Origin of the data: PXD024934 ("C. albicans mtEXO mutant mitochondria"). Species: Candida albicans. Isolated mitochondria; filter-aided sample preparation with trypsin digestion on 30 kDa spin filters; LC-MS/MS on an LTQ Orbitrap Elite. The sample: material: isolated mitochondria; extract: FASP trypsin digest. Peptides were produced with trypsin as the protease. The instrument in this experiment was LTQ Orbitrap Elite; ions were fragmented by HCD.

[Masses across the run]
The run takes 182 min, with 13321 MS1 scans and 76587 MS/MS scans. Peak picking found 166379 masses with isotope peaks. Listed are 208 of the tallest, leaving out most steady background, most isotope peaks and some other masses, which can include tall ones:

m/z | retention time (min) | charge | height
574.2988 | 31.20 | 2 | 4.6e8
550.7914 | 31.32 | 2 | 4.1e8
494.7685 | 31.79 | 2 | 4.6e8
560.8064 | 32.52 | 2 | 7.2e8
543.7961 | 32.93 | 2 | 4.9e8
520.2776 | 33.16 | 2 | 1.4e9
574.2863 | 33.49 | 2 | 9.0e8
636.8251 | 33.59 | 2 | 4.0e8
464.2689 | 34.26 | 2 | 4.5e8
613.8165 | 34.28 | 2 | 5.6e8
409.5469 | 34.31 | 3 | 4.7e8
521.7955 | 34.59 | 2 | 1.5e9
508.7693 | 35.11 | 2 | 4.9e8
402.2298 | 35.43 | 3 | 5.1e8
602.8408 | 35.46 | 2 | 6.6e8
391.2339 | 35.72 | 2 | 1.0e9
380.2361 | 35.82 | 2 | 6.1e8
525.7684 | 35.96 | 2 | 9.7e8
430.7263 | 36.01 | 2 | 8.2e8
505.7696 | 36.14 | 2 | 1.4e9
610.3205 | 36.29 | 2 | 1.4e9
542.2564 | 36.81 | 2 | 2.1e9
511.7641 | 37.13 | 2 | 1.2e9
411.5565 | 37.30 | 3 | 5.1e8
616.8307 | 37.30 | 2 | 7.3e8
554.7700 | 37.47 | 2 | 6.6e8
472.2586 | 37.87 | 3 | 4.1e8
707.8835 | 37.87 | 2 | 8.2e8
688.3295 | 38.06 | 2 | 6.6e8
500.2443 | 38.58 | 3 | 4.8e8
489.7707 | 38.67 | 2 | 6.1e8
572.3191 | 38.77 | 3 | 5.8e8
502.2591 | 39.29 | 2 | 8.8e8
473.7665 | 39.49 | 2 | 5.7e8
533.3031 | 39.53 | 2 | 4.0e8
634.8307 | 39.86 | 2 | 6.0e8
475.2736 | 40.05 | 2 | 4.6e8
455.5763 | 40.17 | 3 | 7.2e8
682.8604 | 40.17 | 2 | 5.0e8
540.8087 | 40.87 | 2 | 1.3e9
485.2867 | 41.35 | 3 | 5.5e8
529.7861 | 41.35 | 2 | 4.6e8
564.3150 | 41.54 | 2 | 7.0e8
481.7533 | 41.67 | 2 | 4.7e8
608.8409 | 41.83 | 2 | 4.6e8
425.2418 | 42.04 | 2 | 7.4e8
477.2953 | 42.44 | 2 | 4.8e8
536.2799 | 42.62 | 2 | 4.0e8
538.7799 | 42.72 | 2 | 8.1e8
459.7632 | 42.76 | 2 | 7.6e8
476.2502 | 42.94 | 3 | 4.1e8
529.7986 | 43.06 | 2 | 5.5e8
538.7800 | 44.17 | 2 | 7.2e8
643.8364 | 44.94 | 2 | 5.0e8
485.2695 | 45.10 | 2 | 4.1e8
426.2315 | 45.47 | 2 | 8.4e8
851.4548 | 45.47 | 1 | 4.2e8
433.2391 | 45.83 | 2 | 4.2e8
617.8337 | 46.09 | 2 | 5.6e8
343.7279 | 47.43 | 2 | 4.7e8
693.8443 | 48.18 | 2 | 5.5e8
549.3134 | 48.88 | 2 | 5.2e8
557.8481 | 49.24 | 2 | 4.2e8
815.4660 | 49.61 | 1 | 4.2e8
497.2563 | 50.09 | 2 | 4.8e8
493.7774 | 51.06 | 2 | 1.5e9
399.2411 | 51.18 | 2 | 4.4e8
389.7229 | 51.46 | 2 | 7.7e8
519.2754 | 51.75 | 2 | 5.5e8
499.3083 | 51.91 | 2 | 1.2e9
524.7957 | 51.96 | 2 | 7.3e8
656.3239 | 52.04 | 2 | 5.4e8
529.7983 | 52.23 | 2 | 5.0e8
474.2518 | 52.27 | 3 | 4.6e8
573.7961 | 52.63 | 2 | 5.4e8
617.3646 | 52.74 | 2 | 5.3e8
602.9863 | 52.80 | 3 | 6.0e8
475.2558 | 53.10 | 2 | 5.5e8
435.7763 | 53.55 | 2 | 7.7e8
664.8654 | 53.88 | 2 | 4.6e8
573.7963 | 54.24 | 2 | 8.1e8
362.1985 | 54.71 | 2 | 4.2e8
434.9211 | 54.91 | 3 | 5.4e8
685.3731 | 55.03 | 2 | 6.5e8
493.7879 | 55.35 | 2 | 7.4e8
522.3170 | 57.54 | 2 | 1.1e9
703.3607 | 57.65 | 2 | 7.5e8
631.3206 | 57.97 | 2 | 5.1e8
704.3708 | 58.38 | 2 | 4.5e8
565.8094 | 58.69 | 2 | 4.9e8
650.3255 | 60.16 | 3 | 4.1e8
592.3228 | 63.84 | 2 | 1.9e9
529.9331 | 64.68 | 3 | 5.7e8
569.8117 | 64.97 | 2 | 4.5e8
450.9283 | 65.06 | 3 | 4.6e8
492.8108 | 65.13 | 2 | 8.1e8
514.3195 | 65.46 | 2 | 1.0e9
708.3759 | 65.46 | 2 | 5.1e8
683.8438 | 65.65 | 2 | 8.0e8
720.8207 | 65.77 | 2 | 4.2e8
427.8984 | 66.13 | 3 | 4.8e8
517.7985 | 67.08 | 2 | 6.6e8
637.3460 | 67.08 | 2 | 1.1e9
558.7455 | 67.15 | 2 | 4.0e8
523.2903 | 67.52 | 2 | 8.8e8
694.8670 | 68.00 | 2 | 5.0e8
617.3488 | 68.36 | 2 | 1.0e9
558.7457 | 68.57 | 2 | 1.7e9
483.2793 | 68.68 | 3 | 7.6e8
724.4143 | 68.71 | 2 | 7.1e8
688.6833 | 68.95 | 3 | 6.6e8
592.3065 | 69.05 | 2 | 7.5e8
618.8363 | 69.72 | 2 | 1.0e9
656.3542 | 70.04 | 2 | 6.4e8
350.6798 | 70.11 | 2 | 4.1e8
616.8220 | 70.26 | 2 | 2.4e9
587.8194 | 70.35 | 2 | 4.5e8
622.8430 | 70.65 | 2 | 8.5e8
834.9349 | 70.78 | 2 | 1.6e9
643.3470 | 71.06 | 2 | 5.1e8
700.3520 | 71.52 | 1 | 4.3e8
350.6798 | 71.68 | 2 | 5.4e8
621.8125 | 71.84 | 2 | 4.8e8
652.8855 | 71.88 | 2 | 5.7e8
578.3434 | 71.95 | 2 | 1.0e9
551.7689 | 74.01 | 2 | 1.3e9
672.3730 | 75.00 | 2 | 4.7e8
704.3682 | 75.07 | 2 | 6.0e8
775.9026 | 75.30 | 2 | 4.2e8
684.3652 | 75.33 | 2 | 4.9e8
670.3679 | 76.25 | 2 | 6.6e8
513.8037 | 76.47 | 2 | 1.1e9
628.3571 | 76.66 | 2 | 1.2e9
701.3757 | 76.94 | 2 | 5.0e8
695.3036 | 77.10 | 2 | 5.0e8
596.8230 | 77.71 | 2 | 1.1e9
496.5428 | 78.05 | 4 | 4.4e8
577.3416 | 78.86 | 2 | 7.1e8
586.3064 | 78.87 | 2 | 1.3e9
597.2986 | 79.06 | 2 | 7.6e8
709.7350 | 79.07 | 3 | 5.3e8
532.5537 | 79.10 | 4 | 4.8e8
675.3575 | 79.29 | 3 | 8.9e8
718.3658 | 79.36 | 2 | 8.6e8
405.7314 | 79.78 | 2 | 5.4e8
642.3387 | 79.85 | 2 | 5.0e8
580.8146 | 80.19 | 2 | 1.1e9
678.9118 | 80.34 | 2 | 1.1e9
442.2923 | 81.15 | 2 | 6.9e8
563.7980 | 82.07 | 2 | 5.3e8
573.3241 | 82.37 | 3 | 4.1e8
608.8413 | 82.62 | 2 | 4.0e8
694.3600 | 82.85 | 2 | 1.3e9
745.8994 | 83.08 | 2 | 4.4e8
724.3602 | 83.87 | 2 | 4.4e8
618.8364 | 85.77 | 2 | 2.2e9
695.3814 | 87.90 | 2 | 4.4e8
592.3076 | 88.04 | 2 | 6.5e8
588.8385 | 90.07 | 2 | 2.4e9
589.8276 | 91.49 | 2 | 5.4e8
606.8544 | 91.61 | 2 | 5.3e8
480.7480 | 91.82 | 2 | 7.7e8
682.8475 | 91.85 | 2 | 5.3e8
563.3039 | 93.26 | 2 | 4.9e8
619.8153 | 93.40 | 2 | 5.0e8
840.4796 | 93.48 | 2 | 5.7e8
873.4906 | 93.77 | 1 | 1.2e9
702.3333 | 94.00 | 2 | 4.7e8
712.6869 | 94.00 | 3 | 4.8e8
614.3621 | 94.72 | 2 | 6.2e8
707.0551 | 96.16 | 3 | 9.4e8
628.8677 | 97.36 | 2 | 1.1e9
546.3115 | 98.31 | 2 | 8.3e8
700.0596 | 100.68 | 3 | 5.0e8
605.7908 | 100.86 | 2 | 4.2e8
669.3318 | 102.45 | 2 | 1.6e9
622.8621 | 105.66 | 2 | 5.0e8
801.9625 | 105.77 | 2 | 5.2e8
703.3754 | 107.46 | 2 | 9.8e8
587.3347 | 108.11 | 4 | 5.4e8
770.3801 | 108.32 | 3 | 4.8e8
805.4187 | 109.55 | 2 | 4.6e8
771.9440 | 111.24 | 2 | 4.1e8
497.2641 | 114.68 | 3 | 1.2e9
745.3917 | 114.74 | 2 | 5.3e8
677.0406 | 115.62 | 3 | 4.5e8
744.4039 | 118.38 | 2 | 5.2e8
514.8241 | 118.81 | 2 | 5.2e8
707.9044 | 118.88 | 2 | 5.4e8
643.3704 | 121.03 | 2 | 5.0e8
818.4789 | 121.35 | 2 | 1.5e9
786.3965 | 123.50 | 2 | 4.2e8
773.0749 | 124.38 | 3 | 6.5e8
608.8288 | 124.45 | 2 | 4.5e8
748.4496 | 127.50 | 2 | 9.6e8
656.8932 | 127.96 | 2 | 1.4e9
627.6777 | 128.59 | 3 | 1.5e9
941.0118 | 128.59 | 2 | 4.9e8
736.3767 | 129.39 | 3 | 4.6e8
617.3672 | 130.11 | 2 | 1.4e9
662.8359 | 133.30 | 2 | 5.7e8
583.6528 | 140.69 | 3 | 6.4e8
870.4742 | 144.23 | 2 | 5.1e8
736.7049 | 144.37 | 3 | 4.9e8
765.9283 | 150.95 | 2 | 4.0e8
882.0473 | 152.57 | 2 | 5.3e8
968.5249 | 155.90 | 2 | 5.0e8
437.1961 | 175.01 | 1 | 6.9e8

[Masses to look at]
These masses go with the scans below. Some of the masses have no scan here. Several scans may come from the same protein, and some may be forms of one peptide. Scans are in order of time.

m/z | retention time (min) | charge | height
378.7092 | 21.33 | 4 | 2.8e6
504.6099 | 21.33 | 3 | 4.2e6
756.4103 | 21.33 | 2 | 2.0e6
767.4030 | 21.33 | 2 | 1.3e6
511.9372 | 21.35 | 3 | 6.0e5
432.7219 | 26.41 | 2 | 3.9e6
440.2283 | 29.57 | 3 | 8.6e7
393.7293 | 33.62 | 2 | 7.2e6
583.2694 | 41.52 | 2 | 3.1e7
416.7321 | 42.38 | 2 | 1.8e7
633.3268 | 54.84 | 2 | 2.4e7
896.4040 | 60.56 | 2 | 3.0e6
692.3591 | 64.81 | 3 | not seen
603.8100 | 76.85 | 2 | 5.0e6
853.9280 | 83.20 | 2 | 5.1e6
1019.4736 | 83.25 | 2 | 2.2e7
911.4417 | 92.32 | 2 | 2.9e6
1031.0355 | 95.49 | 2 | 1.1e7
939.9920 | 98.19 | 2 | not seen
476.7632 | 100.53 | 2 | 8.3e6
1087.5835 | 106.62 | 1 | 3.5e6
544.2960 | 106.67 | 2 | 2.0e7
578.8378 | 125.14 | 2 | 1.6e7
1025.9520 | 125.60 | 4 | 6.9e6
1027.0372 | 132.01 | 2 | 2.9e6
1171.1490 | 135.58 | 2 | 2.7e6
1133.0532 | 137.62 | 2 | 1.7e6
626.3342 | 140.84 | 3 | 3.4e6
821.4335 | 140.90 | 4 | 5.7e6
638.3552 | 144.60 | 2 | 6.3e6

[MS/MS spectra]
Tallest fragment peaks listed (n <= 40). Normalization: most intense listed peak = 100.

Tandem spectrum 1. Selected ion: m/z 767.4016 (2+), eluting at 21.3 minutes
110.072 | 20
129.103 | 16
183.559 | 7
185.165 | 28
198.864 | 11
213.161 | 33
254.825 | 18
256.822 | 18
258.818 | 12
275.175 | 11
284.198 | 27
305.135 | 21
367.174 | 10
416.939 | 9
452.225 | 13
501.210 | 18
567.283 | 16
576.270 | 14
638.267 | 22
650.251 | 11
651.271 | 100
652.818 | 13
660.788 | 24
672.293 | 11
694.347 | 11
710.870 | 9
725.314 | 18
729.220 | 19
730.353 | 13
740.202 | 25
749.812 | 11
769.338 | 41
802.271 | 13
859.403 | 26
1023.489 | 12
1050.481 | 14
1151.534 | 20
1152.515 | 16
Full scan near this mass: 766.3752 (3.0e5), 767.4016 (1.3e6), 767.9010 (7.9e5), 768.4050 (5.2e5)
Hits:
1) IVAVTGHDAHHVQK plus a sodium ion in place of a proton (+21.982 Da), site not determined | 90%
From: Alanine--tRNA ligase (ALA1, Q5A8K2)
Explained peaks: 213.161 -> b2; 185.165 -> a2; 284.198 -> b3; 1151.534 -> y10; 110.072 -> imm. H; 129.103 -> y1-H2O; 1050.481 -> y9; 576.270 -> y10++; 652.818 -> y12-NH3++; 1023.489 -> b10; 694.347 -> b13++; 275.175 -> y2

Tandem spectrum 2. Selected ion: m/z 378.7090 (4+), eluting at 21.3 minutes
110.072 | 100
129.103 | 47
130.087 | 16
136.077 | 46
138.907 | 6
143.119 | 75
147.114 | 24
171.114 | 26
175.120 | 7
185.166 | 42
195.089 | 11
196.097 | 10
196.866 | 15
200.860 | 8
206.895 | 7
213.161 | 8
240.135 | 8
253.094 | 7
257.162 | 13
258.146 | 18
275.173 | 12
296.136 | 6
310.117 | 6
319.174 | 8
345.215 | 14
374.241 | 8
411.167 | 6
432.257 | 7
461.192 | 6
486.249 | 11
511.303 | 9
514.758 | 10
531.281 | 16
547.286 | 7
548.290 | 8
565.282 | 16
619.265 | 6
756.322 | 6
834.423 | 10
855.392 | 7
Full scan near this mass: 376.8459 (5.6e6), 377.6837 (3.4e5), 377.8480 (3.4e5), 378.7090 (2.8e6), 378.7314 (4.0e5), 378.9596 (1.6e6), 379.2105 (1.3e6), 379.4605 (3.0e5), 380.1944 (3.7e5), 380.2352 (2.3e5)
Against scan 1, this peptide measures about 21.98 Da lighter. The peaks in common include scan 1's b2 and y2. Shifted by that mass, divided by the ion's charge: scan 1's y10++ to 565.282.
Hits:
1) IVAVTGHDAHHVQK | 99%
From: Alanine--tRNA ligase (ALA1, Q5A8K2)
Explained peaks: 110.072 -> imm. H; 143.119 -> int. VA-CO; 129.103 -> y1-H2O; 185.166 -> a2; 171.114 -> int. VA; 147.114 -> y1; 258.146 -> y2-NH3; 130.087 -> y1-NH3; 565.282 -> y10++; 257.162 -> y2-H2O; 275.173 -> y2; 195.089 -> int. GH; 486.249 -> y8++; 514.758 -> y9++; 834.423 -> y7; 511.303 -> y4; 374.241 -> y3; 213.161 -> b2; 253.094 -> int. HD; 296.136 -> int. TGH; 411.167 -> int. TGHD; 461.192 -> int. HDAH; 310.117 -> int. GHD

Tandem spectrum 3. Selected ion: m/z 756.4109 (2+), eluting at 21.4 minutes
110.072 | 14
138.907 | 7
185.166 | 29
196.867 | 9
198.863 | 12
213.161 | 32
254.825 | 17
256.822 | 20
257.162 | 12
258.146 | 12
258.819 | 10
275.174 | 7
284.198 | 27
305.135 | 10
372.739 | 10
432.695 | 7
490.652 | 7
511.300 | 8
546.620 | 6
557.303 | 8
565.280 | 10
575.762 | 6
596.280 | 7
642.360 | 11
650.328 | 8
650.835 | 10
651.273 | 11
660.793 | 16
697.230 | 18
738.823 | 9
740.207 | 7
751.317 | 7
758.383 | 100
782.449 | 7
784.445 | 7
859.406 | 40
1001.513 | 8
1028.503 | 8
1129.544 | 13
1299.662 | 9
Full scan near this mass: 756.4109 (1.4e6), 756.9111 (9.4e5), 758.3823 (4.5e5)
Same neutral mass as scan 2, in a different charge state and at about the same time. Shared peaks include scan 2's b2, y2, y4 and y10++.
Hits:
1) IVAVTGHDAHHVQK | 90%
From: Alanine--tRNA ligase (ALA1, Q5A8K2)
Explained peaks: 213.161 -> b2; 185.166 -> a2; 284.198 -> b3; 110.072 -> imm. H; 1129.544 -> y10; 258.146 -> y2-NH3; 257.162 -> y2-H2O; 565.280 -> y10++; 650.835 -> y12++ iso1; 1299.662 -> y12; 1028.503 -> y9; 1001.513 -> b10; 650.328 -> y12++; 511.300 -> y4; 275.174 -> y2

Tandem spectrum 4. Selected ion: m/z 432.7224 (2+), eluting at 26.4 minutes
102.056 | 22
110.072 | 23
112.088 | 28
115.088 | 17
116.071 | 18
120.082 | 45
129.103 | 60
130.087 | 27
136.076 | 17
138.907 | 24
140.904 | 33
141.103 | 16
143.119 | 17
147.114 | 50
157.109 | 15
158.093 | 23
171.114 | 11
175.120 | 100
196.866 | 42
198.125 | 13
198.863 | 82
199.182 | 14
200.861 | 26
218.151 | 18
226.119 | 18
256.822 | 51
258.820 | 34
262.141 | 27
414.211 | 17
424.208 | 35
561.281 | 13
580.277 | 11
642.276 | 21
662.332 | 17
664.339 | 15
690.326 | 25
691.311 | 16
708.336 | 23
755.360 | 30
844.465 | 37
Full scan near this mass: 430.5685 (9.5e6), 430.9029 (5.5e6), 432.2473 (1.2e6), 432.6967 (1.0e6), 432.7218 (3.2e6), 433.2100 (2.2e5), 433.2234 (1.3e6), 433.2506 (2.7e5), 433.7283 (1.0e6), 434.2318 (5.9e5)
Hits: no peptide assigned

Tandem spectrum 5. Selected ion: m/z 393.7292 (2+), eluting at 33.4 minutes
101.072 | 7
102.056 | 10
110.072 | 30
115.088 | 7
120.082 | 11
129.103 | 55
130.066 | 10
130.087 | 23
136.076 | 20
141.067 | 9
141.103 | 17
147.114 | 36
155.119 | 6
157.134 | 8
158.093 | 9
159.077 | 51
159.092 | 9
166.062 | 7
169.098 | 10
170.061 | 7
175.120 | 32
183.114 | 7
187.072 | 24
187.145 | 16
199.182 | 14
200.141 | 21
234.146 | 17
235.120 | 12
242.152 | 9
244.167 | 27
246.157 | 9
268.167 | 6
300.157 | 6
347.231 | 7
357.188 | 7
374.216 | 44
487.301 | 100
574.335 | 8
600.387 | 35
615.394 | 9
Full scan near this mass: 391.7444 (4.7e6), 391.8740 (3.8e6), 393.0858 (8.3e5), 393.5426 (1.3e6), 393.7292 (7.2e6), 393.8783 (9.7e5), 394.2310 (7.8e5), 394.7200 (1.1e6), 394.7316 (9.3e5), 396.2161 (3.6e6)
Hits:
1) DAIIQAR | 98%
From: Respiratory supercomplex factor 1, mitochondrial (RCF1, Q59N74)
Explained peaks: 487.301 -> y4; 159.077 -> a2; 374.216 -> y3; 600.387 -> y5; 175.120 -> y1; 187.072 -> b2; 158.093 -> y1-NH3; 246.157 -> y2; 242.152 -> int. IQ; 357.188 -> y3-NH3; 101.072 -> imm. Q; 300.157 -> b3

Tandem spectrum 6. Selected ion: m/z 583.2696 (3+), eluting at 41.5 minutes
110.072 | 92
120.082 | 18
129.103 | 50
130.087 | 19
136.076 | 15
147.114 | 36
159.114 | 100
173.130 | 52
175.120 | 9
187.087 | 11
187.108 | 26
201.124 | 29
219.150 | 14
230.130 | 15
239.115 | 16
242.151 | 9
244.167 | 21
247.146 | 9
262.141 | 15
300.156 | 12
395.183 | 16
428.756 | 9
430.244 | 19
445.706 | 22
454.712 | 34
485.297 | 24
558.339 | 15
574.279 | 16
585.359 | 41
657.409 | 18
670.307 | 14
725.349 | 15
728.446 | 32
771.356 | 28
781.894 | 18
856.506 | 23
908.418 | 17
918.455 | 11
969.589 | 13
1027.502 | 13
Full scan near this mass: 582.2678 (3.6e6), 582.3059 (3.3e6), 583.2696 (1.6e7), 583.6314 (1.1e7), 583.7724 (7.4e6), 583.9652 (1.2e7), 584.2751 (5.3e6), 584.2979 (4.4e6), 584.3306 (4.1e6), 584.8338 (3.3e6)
Hits: unknown

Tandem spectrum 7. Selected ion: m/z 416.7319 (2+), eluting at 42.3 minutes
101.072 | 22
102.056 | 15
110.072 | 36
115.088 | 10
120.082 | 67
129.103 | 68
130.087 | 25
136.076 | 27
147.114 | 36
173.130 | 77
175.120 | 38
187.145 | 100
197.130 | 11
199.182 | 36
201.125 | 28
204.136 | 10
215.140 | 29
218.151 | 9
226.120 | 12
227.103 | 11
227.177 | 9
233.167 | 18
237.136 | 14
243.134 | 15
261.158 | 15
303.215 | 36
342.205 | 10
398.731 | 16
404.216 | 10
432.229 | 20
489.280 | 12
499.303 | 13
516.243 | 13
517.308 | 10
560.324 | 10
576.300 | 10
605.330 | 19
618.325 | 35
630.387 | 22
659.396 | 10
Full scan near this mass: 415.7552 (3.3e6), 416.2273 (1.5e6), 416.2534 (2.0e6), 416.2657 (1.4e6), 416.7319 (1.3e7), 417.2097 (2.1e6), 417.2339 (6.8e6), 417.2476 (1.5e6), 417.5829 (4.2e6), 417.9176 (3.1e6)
Hits:
1) TLEINSR | 35%
2) another sequence or form | 65%
From: F-box domain-containing protein (CAALFM_CR05710CA, Q59PS3), if the peptide is right
Explained peaks: 187.145 -> a2; 175.120 -> y1; 618.325 -> y5; 215.140 -> b2; 102.056 -> imm. E; 489.280 -> y4; 197.130 -> b2-H2O

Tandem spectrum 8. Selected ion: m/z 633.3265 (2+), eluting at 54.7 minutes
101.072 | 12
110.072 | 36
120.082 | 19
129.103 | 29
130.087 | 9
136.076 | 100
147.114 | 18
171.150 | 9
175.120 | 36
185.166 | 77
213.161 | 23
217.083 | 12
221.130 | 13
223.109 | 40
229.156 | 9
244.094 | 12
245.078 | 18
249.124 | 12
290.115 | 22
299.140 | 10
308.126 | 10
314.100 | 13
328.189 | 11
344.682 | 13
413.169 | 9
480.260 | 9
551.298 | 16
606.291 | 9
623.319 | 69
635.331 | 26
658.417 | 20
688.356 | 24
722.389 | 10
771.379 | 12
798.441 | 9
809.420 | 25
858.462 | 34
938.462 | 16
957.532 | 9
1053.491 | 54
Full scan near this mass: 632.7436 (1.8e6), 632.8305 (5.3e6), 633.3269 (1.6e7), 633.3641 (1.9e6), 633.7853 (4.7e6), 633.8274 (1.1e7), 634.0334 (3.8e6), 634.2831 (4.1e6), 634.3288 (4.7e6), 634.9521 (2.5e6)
Hits:
1) LVDESVPYTSR | 99%
From: Protein RER1 (CAALFM_C703800WA, A0A1D8PRG8)
Explained peaks: 136.076 -> imm. Y; 185.166 -> a2; 623.319 -> y5; 1053.491 -> y9; 175.120 -> y1; 809.420 -> y7; 213.161 -> b2; 245.078 -> int. DE; 938.462 -> y8; 217.083 -> int. ES; 328.189 -> b3; 722.389 -> y6; 606.291 -> y5-NH3

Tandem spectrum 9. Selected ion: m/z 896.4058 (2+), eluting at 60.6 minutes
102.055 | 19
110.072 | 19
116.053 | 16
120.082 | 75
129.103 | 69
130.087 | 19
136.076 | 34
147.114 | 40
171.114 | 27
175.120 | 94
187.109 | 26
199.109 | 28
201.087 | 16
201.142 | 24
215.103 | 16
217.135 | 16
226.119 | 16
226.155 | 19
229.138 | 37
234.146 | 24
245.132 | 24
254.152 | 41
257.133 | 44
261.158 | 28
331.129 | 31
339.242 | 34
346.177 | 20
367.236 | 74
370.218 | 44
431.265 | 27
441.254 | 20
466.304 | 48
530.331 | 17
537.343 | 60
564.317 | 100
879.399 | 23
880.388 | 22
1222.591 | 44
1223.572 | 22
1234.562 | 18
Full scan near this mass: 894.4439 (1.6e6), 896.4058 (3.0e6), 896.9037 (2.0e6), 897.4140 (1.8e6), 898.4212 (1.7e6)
Hits: unknown

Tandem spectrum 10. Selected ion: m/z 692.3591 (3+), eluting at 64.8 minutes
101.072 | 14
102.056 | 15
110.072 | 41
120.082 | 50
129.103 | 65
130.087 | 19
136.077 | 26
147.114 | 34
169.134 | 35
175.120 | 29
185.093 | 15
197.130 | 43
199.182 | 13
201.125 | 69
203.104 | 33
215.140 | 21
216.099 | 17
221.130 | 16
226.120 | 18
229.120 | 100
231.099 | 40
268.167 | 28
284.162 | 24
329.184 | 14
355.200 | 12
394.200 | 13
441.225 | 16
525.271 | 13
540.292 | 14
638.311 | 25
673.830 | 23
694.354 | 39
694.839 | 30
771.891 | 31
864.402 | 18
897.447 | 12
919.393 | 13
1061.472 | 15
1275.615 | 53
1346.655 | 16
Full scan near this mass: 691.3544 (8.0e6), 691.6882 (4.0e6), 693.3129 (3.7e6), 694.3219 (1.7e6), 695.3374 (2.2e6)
Hits:
1) VEITSPVAPNSISEEKEDK via the M+3 peak | 90%
From: Vacuolar protein-sorting-associated protein 46 (CAALFM_C502830WA, A0A1D8PNJ4)
Explained peaks: 229.120 -> b2; 201.125 -> a2; 129.103 -> y1-H2O; 1275.615 -> y11; 147.114 -> y1; 771.891 -> y14++; 268.167 -> int. PVA; 638.311 -> y11++; 284.162 -> int. SPV; 673.830 -> y12++; 130.087 -> y1-NH3; 864.402 -> y7; 1346.655 -> y12; 102.056 -> imm. E; 355.200 -> int. SPVA; 897.447 -> b17-NH3++

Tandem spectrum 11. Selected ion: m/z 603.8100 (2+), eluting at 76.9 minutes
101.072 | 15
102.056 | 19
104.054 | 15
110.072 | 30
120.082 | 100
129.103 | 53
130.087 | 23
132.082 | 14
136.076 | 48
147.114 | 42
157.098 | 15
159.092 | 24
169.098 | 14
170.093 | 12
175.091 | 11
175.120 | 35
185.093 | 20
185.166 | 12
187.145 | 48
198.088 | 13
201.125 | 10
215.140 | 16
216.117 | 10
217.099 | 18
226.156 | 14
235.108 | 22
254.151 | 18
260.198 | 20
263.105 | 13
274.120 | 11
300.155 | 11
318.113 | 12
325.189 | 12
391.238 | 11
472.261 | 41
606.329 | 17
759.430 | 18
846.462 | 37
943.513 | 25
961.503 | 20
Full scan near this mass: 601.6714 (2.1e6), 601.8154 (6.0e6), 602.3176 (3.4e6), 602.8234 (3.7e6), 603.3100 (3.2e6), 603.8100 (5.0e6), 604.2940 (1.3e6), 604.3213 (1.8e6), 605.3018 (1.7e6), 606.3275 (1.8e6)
Hits:
1) FDPSLEQELK via the M+1 peak | 99%
From: Protein RER1 (CAALFM_C703800WA, A0A1D8PRG8)
Explained peaks: 120.082 -> imm. F; 129.103 -> y1-H2O; 147.114 -> y1; 472.261 -> y8++; 846.462 -> y7; 943.513 -> y8; 130.087 -> y1-NH3; 235.108 -> a2; 260.198 -> y2; 102.056 -> imm. E; 759.430 -> y6; 101.072 -> imm. Q; 263.105 -> b2

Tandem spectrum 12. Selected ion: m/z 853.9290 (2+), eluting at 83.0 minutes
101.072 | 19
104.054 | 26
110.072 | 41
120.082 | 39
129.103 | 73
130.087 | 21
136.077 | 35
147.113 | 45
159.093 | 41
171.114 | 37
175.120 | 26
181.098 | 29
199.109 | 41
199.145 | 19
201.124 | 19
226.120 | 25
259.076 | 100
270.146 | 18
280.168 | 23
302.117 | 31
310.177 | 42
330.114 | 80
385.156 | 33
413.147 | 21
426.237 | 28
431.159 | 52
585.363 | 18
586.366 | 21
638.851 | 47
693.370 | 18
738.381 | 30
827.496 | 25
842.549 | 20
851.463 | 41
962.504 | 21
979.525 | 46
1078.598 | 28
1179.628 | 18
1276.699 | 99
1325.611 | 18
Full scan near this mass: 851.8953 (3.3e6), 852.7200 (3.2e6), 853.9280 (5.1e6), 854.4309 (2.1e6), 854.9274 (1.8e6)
Hits: unidentified

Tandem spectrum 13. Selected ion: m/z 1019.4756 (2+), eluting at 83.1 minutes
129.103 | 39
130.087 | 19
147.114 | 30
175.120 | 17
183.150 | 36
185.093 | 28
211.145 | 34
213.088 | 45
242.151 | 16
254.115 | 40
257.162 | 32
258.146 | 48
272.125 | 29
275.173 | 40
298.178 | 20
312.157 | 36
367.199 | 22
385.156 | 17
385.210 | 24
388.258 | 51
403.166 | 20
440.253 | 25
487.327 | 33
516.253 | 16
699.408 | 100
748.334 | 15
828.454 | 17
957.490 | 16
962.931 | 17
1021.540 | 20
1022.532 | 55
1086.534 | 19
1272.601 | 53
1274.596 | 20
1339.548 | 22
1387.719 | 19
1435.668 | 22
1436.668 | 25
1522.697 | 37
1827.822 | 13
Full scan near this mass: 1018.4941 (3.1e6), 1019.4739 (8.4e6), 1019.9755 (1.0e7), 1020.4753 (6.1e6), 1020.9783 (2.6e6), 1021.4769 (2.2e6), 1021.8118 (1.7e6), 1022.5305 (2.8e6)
Hits:
1) LPSSMSYGEEEEPDVLQK | 99%
From: Respiratory supercomplex factor 1, mitochondrial (RCF1, Q59N74)
Explained peaks: 699.408 -> y6; 1272.601 -> y11; 388.258 -> y3; 258.146 -> y2-NH3; 213.088 -> int. PD; 275.173 -> y2; 254.115 -> int. PSS-H2O; 129.103 -> y1-H2O; 1522.697 -> y13; 183.150 -> a2; 312.157 -> int. PDV; 211.145 -> b2; 487.327 -> y4; 257.162 -> y2-H2O; 147.114 -> y1; 272.125 -> int. PSS; 185.093 -> int. PS; 1436.668 -> y12 iso1; 385.210 -> b4; 1435.668 -> y12; 367.199 -> b4-H2O; 1339.548 -> b12; 298.178 -> b3; 403.166 -> int. PSSM; 1086.534 -> y9; 130.087 -> y1-NH3; 828.454 -> y7; 962.931 -> y17++; 242.151 -> int. LQ; 957.490 -> y8; 516.253 -> b5; 748.334 -> b7-H2O

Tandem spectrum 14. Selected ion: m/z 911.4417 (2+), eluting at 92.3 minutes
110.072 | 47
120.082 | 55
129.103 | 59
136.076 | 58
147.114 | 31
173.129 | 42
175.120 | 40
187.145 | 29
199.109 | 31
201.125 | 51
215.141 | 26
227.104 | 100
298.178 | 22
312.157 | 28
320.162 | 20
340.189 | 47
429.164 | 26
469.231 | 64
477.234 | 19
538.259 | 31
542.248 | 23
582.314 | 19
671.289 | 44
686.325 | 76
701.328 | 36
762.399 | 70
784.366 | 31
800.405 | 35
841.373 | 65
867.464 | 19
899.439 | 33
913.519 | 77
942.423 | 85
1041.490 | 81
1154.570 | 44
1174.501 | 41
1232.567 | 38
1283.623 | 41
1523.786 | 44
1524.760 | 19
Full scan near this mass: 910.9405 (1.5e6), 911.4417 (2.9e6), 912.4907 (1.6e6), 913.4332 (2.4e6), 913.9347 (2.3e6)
Hits:
1) TLTFAIC(+57.02)DGGVPNNEGR via the M+1 peak | 85%
2) another sequence or form | 15%
From: Alanine--tRNA ligase (ALA1, Q5A8K2)
Explained peaks: 686.325 -> y6; 120.082 -> imm. F; 1174.501 -> y11; 175.120 -> y1; 899.439 -> y9; 187.145 -> a2; 215.141 -> b2; 298.178 -> b3-H2O; 320.162 -> int. TFA

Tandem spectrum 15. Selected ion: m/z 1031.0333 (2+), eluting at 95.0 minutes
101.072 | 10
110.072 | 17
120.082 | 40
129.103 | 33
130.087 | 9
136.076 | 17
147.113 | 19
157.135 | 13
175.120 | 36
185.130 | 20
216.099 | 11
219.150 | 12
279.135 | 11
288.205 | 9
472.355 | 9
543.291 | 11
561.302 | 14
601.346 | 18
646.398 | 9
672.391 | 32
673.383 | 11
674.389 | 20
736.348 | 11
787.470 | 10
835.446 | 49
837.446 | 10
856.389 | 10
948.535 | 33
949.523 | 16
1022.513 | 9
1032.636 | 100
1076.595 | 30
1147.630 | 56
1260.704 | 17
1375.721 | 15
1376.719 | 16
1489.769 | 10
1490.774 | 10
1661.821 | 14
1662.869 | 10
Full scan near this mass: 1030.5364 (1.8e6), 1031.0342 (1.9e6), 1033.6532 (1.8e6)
Hits:
1) ALSQGNN(+0.98)DIAQLYAQNAIR | 60%
2) ALSQGNNDIAQLYAQNAIR via the M+1 peak | 15%
3) ALSQGN(+0.98)NDIAQLYAQNAIR | 15%
From: Vacuolar protein-sorting-associated protein 46 (CAALFM_C502830WA, A0A1D8PNJ4)
Explained peaks, assuming the first: 1147.630 -> y10; 835.446 -> y7; 175.120 -> y1; 948.535 -> y8; 672.391 -> y6; 1076.595 -> y9; 185.130 -> b2; 601.346 -> y5; 136.076 -> imm. Y; 1260.704 -> y11; 1661.821 -> y15; 157.135 -> a2; 216.099 -> int. SQ; 1490.774 -> y13; 101.072 -> imm. Q; 288.205 -> y2; 1022.513 -> precursor-NH3++

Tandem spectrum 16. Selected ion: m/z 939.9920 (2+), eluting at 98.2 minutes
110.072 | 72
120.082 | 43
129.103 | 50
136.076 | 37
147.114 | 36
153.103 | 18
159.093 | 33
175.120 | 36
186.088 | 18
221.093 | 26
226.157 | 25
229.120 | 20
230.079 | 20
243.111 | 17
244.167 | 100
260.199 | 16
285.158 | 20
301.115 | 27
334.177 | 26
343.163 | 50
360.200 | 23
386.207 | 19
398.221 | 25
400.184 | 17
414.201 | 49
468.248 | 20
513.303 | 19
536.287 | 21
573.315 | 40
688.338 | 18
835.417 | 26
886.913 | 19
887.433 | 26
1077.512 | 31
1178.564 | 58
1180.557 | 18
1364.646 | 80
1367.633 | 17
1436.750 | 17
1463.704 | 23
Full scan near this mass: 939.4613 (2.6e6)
Hits:
1) LDVHALSELDQNDAIPK via the M+1 peak | 45%
2) another sequence or form | 55%
From: Alanine--tRNA ligase (ALA1, Q5A8K2), if the peptide is right
Explained peaks: 244.167 -> y2; 110.072 -> imm. H; 129.103 -> y1-H2O; 147.114 -> y1; 226.157 -> y2-H2O; 536.287 -> b5; 229.120 -> b2

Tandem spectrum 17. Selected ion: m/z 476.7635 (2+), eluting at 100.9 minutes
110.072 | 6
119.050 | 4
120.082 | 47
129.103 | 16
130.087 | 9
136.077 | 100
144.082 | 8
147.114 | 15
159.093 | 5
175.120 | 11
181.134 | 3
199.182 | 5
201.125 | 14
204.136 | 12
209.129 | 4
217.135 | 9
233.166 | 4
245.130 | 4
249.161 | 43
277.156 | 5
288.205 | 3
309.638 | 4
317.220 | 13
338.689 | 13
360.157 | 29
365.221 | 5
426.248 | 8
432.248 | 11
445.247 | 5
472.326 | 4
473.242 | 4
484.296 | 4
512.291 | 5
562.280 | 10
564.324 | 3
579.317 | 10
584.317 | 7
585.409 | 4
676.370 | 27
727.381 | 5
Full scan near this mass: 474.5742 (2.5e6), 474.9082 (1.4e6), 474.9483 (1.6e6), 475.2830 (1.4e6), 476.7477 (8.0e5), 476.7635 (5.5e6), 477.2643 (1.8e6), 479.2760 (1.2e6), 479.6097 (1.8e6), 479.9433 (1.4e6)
Hits:
1) YLPFDLGK | 99%
From: Protein RER1 (CAALFM_C703800WA, A0A1D8PRG8)
Explained peaks: 136.077 -> imm. Y; 120.082 -> imm. F; 249.161 -> a2; 360.157 -> int. PFD; 676.370 -> y6; 129.103 -> y1-H2O; 147.114 -> y1; 317.220 -> y3; 338.689 -> y6++; 204.136 -> y2; 432.248 -> y4; 579.317 -> y5; 130.087 -> y1-NH3; 217.135 -> int. PF-CO; 277.156 -> b2; 473.242 -> int. LPFD; 245.130 -> int. PF

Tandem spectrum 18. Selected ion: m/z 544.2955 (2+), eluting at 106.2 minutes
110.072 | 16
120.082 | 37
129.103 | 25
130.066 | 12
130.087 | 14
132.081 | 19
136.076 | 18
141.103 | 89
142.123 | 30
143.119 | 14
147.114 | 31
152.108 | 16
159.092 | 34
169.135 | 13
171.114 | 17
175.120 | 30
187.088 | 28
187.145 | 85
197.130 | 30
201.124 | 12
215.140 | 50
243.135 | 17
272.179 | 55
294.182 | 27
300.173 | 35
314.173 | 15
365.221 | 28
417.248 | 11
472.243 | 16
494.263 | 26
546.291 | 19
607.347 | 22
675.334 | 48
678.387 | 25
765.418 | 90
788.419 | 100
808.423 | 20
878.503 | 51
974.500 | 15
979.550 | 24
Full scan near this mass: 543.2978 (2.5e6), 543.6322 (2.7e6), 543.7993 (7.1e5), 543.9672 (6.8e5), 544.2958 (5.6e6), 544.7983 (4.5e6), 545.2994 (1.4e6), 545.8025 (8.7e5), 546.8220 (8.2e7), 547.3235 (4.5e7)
Hits:
1) LWIEELER | 99%
From: Respiratory supercomplex factor 1, mitochondrial (RCF1, Q59N74)
Explained peaks: 788.419 -> y6; 272.179 -> a2; 675.334 -> y5; 300.173 -> b2; 159.092 -> imm. W; 175.120 -> y1; 546.291 -> y4; 974.500 -> y7; 417.248 -> y3

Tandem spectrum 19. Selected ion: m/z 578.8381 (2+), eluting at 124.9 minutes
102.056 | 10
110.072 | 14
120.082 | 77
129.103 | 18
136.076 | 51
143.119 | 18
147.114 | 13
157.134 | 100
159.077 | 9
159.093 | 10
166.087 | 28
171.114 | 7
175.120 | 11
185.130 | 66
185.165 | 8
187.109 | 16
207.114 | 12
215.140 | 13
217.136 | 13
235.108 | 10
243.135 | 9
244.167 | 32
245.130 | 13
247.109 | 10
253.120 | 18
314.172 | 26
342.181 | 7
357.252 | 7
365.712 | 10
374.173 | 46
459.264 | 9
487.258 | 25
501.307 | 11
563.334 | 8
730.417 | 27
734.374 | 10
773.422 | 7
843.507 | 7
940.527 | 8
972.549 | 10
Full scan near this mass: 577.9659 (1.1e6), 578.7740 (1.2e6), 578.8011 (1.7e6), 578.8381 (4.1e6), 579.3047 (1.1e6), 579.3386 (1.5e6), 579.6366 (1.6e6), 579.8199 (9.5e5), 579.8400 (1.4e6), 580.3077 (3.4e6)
Hits:
1) AIELPFEIPK | 99%
From: Protein RER1 (CAALFM_C703800WA, A0A1D8PRG8)
Explained peaks: 157.134 -> a2; 120.082 -> imm. F; 185.130 -> b2; 374.173 -> int. PFE; 244.167 -> y2; 730.417 -> y6; 314.172 -> b3; 487.258 -> int. ELPF; 129.103 -> y1-H2O; 147.114 -> y1; 245.130 -> int. PF; 217.136 -> int. PF-CO; 215.140 -> int. IE-CO; 102.056 -> imm. E; 365.712 -> y6++; 972.549 -> y8; 243.135 -> int. IE; 357.252 -> y3; 843.507 -> y7

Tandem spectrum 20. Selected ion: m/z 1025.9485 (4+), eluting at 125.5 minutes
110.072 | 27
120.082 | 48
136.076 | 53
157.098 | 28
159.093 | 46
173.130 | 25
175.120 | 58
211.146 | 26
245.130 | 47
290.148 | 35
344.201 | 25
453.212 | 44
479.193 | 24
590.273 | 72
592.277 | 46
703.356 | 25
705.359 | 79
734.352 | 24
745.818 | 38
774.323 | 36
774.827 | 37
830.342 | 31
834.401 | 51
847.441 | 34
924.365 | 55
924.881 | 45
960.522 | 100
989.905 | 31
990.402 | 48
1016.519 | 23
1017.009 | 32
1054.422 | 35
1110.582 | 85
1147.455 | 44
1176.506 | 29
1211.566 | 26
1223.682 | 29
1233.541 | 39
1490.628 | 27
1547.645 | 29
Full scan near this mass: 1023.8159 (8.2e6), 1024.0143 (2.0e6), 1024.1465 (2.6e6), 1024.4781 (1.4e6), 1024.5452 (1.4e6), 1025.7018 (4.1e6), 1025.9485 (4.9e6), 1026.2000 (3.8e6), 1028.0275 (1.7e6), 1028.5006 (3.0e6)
Hits:
1) VGVPEDHILPGSVEDN(+0.98)FWEMGDQGPC(+57.02)GPC(+57.02)SEIHYDR via the M+1 peak | 70%
2) VGVPEDHILPGSVEDNFWEMGDQGPC(+57.02)GPC(+57.02)SEIHYDR via the M+2 peak | 20%
From: Alanine--tRNA ligase (ALA1, Q5A8K2)
Explained peaks, assuming the first: 960.522 -> b9; 705.359 -> int. PEDHIL; 590.273 -> y4; 175.120 -> y1; 136.076 -> imm. Y; 120.082 -> imm. F; 990.402 -> y17++ iso1; 159.093 -> imm. W; 592.277 -> int. PEDHI; 453.212 -> y3; 1147.455 -> y19++; 1233.541 -> y10; 745.818 -> y12++; 774.827 -> y13++ iso1; 774.323 -> y13++; 290.148 -> y2; 1054.422 -> y18++; 847.441 -> b8; 989.905 -> y17++; 1176.506 -> y9; 1547.645 -> y13; 157.098 -> b2; 1490.628 -> y12; 110.072 -> imm. H; 211.146 -> int. LP; 703.356 -> y5; 479.193 -> int. PEDH; 734.352 -> b7

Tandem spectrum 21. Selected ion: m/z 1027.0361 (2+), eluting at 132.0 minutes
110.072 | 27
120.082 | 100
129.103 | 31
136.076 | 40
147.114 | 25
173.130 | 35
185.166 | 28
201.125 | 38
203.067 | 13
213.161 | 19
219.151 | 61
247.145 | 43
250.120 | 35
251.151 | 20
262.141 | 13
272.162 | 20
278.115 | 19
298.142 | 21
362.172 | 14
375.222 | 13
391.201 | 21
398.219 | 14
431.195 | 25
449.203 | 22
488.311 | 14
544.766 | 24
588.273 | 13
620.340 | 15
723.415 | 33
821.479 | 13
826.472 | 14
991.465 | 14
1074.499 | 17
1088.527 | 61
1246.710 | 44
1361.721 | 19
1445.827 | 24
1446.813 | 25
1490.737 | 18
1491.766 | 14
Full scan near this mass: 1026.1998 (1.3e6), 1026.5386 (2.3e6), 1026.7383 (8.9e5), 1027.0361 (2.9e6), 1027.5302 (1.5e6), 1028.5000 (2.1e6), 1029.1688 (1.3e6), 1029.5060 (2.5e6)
Hits:
1) FVDSIEDPSIQYGILLDK via the M+1 peak | 99%
From: Alanine--tRNA ligase (ALA1, Q5A8K2)
Explained peaks: 120.082 -> imm. F; 219.151 -> a2; 1246.710 -> y11; 247.145 -> b2; 136.076 -> imm. Y; 201.125 -> int. SI; 173.130 -> int. SI-CO; 129.103 -> y1-H2O; 431.195 -> b4-H2O; 147.114 -> y1; 449.203 -> b4; 1361.721 -> y12; 362.172 -> b3; 488.311 -> y4; 375.222 -> y3; 203.067 -> int. DS; 821.479 -> y7; 262.141 -> y2

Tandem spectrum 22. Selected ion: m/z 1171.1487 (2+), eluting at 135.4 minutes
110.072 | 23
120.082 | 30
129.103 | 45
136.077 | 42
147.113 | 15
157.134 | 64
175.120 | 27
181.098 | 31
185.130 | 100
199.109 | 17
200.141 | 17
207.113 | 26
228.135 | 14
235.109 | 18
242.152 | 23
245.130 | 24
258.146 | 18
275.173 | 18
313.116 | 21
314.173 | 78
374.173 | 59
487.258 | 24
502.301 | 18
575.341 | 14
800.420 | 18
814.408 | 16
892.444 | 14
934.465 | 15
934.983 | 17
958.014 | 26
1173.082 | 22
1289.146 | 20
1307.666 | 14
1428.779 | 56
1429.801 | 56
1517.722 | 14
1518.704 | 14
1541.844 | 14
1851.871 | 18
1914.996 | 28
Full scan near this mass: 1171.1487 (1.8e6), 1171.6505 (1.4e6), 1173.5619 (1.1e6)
Against scan 19, this peptide measures about 1184.62 Da heavier. The peaks in common include that scan's b2, b3 and y1. Shifted by that mass, divided by the ion's charge: that scan's y2 to 1428.779 (y12 here), y3 to 1541.844 (y13 here), y6++ to 958.014 (y16++ here).
Hits:
1) AIELPFEIPKDNPVYINIQK | 90%
From: Protein RER1 (CAALFM_C703800WA, A0A1D8PRG8)
Explained peaks: 185.130 -> b2; 314.173 -> b3; 157.134 -> a2; 374.173 -> int. PFE; 1428.779 -> y12; 129.103 -> y1-H2O; 136.077 -> imm. Y; 120.082 -> imm. F; 1914.996 -> y16; 958.014 -> y16++; 487.258 -> int. ELPF; 245.130 -> int. PF; 242.152 -> int. IQ; 800.420 -> b7; 258.146 -> y2-NH3; 502.301 -> y4; 275.173 -> y2; 200.141 -> int. IN-CO; 147.113 -> y1; 1541.844 -> y13; 228.135 -> int. IN

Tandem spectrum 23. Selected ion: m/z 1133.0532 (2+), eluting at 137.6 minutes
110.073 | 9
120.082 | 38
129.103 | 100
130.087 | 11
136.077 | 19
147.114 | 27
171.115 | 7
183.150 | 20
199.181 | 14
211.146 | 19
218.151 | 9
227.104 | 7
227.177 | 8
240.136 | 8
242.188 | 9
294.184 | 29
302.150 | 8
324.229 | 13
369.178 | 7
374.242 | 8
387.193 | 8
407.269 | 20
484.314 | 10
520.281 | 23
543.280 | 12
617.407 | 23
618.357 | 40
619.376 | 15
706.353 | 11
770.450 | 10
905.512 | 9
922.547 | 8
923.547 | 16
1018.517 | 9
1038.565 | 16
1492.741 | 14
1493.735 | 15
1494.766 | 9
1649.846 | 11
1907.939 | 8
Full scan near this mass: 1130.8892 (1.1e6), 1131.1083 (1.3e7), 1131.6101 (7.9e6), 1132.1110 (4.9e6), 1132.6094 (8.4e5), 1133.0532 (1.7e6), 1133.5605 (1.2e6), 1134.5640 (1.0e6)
Hits:
1) VANEFEQEIDNASSLPFGVAK | 90%
From: Alanine--tRNA ligase (ALA1, Q5A8K2)
Explained peaks: 129.103 -> y1-H2O; 618.357 -> y6; 120.082 -> imm. F; 147.114 -> y1; 130.087 -> y1-NH3; 218.151 -> y2; 905.512 -> y9; 374.242 -> y4; 302.150 -> int. PFG; 171.115 -> b2

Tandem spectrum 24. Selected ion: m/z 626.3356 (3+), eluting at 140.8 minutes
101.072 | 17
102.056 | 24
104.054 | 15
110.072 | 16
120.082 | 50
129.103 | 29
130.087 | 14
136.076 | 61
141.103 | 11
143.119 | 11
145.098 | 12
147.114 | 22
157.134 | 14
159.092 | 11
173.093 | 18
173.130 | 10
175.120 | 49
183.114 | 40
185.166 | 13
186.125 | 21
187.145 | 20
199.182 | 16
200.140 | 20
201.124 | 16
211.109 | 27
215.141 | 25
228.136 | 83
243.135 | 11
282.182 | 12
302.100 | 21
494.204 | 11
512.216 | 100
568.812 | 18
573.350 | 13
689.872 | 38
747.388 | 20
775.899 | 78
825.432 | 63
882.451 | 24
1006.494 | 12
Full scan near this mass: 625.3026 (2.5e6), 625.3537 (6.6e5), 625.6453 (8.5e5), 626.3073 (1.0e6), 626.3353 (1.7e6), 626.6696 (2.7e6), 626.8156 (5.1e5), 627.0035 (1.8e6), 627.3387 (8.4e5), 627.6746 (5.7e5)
Hits:
1) LNVGDEIIATYDELRR | 99%
From: Alanine--tRNA ligase (ALA1, Q5A8K2)
Explained peaks: 228.136 -> b2; 775.899 -> y13++; 825.432 -> y14++; 136.076 -> imm. Y; 175.120 -> y1; 689.872 -> y11++; 211.109 -> b2-NH3; 215.141 -> int. EI-CO; 882.451 -> y15++; 102.056 -> imm. E; 302.100 -> int. GDE; 747.388 -> y12++; 200.140 -> a2; 173.093 -> int. AT; 568.812 -> y9++; 573.350 -> y4; 1006.494 -> y8-NH3; 145.098 -> int. AT-CO; 243.135 -> int. EI

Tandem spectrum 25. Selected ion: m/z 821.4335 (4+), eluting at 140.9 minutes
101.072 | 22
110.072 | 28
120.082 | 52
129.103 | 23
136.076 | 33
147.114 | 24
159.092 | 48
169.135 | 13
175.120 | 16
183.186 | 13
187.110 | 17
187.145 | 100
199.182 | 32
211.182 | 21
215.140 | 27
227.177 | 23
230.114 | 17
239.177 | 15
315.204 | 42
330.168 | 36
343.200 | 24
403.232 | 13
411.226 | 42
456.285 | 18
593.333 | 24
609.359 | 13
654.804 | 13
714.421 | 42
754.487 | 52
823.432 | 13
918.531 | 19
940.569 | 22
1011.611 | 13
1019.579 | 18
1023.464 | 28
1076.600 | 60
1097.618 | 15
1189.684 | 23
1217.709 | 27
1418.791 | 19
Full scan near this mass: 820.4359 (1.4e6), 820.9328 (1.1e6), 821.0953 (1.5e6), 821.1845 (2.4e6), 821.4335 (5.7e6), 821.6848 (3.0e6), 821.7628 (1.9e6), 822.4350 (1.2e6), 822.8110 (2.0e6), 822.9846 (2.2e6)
Hits:
1) TLDVVNNWLNDKENASSFLVAHVPITANAK via the M+2 peak | 35%
2) TLDVVNN(+0.98)WLNDKENASSFLVAHVPITANAK via the M+1 peak | 5%
3) TLDVVN(+0.98)NWLNDKENASSFLVAHVPITANAK via the M+1 peak | 5%
4) TLDVVNNWLNDKEN(+0.98)ASSFLVAHVPITANAK via the M+1 peak | 5%
5) another sequence or form | 50%
From: Alanine--tRNA ligase (ALA1, Q5A8K2), if the peptide is right
Explained peaks, assuming the first: 187.145 -> a2; 120.082 -> imm. F; 159.092 -> imm. W; 411.226 -> b4-H2O; 714.421 -> y7; 330.168 -> b3; 110.072 -> imm. H; 215.140 -> b2; 147.114 -> y1; 129.103 -> y1-H2O; 403.232 -> y4

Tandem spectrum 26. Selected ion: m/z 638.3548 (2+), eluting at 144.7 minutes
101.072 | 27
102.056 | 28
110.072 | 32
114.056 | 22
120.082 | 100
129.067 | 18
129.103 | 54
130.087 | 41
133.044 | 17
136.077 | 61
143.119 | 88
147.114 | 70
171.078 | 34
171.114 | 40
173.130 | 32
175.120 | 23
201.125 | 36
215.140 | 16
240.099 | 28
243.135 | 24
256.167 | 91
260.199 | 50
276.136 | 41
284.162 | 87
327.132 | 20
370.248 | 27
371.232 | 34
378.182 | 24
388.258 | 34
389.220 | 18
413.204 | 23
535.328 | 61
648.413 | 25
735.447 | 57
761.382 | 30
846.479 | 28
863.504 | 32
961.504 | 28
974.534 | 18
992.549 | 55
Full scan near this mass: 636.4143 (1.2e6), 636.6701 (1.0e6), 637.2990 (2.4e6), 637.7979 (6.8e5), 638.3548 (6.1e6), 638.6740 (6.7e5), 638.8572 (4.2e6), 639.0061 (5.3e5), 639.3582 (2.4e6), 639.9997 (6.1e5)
Hits:
1) (+42.01)-AGLEQSLFQLK | 99%
From: Vacuolar protein-sorting-associated protein 46 (CAALFM_C502830WA, A0A1D8PNJ4)
Explained peaks: 120.082 -> imm. F; 256.167 -> a3; 143.119 -> int. GL-CO; 284.162 -> b3; 147.114 -> y1; 535.328 -> y4; 735.447 -> y6; 992.549 -> y8; 129.103 -> y1-H2O; 260.199 -> y2; 276.136 -> int. FQ; 130.087 -> y1-NH3; 171.114 -> int. GL; 201.125 -> int. SL; 371.232 -> y3-NH3; 171.078 -> b2; 388.258 -> y3; 173.130 -> int. SL-CO; 863.504 -> y7; 102.056 -> imm. E; 846.479 -> y7-NH3; 101.072 -> imm. Q; 370.248 -> y3-H2O; 648.413 -> y5; 243.135 -> int. LE; 413.204 -> b4; 114.056 -> b1; 389.220 -> int. LFQ; 974.534 -> y8-H2O; 215.140 -> int. LE-CO

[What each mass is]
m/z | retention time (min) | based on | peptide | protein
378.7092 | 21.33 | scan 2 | IVAVTGHDAHHVQK | ALA1
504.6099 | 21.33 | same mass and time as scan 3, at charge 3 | IVAVTGHDAHHVQK | ALA1
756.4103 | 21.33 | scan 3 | IVAVTGHDAHHVQK | ALA1
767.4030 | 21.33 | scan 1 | IVAVTGHDAHHVQK with a sodium ion in place of a proton (+21.982 Da) (unlocalised) | ALA1
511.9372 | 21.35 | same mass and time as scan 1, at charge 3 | IVAVTGHDAHHVQK and a sodium ion in place of a proton (+21.982 Da), position not fixed by the fragments | ALA1
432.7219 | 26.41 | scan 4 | no label | -
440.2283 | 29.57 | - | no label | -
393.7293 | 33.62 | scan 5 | DAIIQAR | RCF1
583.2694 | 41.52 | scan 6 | no label | -
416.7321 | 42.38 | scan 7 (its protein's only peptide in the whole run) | TLEINSR (only a guess) | F-box domain-containing protein (Q59PS3), if the peptide is right (rests on one peptide)
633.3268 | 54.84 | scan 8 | LVDESVPYTSR | Protein RER1 (A0A1D8PRG8)
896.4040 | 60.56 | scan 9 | no label | -
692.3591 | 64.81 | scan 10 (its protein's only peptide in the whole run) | VEITSPVAPNSISEEKEDK via the M+3 peak | Vacuolar protein-sorting-associated protein 46 (A0A1D8PNJ4) (rests on one peptide)
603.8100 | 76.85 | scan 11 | FDPSLEQELK via the M+1 peak | Protein RER1 (A0A1D8PRG8)
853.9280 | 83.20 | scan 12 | no label | -
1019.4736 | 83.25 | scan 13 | LPSSMSYGEEEEPDVLQK | RCF1
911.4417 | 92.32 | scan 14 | TLTFAIC(+57.02)DGGVPNNEGR via the M+1 peak | ALA1
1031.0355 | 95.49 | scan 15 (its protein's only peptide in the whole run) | ALSQGNN(+0.98)DIAQLYAQNAIR (uncertain) | Vacuolar protein-sorting-associated protein 46 (A0A1D8PNJ4) (rests on one peptide)
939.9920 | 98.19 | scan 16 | LDVHALSELDQNDAIPK via the M+1 peak (only a guess) | ALA1, if the peptide is right
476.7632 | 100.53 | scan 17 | YLPFDLGK | Protein RER1 (A0A1D8PRG8)
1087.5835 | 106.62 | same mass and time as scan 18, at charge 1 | LWIEELER | RCF1
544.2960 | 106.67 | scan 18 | LWIEELER | RCF1
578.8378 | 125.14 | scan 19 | AIELPFEIPK | Protein RER1 (A0A1D8PRG8)
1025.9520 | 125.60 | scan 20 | VGVPEDHILPGSVEDN(+0.98)FWEMGDQGPC(+57.02)GPC(+57.02)SEIHYDR via the M+1 peak (uncertain) | ALA1
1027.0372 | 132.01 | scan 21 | FVDSIEDPSIQYGILLDK via the M+1 peak | ALA1
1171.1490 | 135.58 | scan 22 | AIELPFEIPKDNPVYINIQK | Protein RER1 (A0A1D8PRG8)
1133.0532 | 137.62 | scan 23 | VANEFEQEIDNASSLPFGVAK | ALA1
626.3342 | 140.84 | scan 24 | LNVGDEIIATYDELRR | ALA1
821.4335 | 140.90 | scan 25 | TLDVVNNWLNDKENASSFLVAHVPITANAK via the M+2 peak (only a guess) | ALA1, if the peptide is right
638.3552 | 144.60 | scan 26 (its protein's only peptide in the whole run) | (+42.01)-AGLEQSLFQLK | Vacuolar protein-sorting-associated protein 46 (A0A1D8PNJ4) (rests on one peptide)

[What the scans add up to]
- Scans 1, 2, 3, 14, 20, 21, 23 and 24: 6 peptides of Alanine--tRNA ligase (ALA1, Q5A8K2). These scans cover residues 178-213, 323-339, 529-546, 594-609 and 764-798 of its 969 residues. Scans 16 and 25 may belong here too.
- Scans 5, 13 and 18: 3 peptides of Respiratory supercomplex factor 1, mitochondrial (RCF1, Q59N74). These scans cover residues 5-22, 109-116 and 118-124 of its 155 residues.
- Scans 8, 11, 17, 19 and 22: 5 peptides of Protein RER1 (CAALFM_C703800WA, A0A1D8PRG8). These scans cover residues 2-21, 29-39, 84-93 and 191-198 of its 204 residues.
- Scans 10, 15 and 26: 3 peptides of Vacuolar protein-sorting-associated protein 46 (CAALFM_C502830WA, A0A1D8PNJ4). These scans cover residues 93-103, 130-148 and 264-282 of its 292 residues.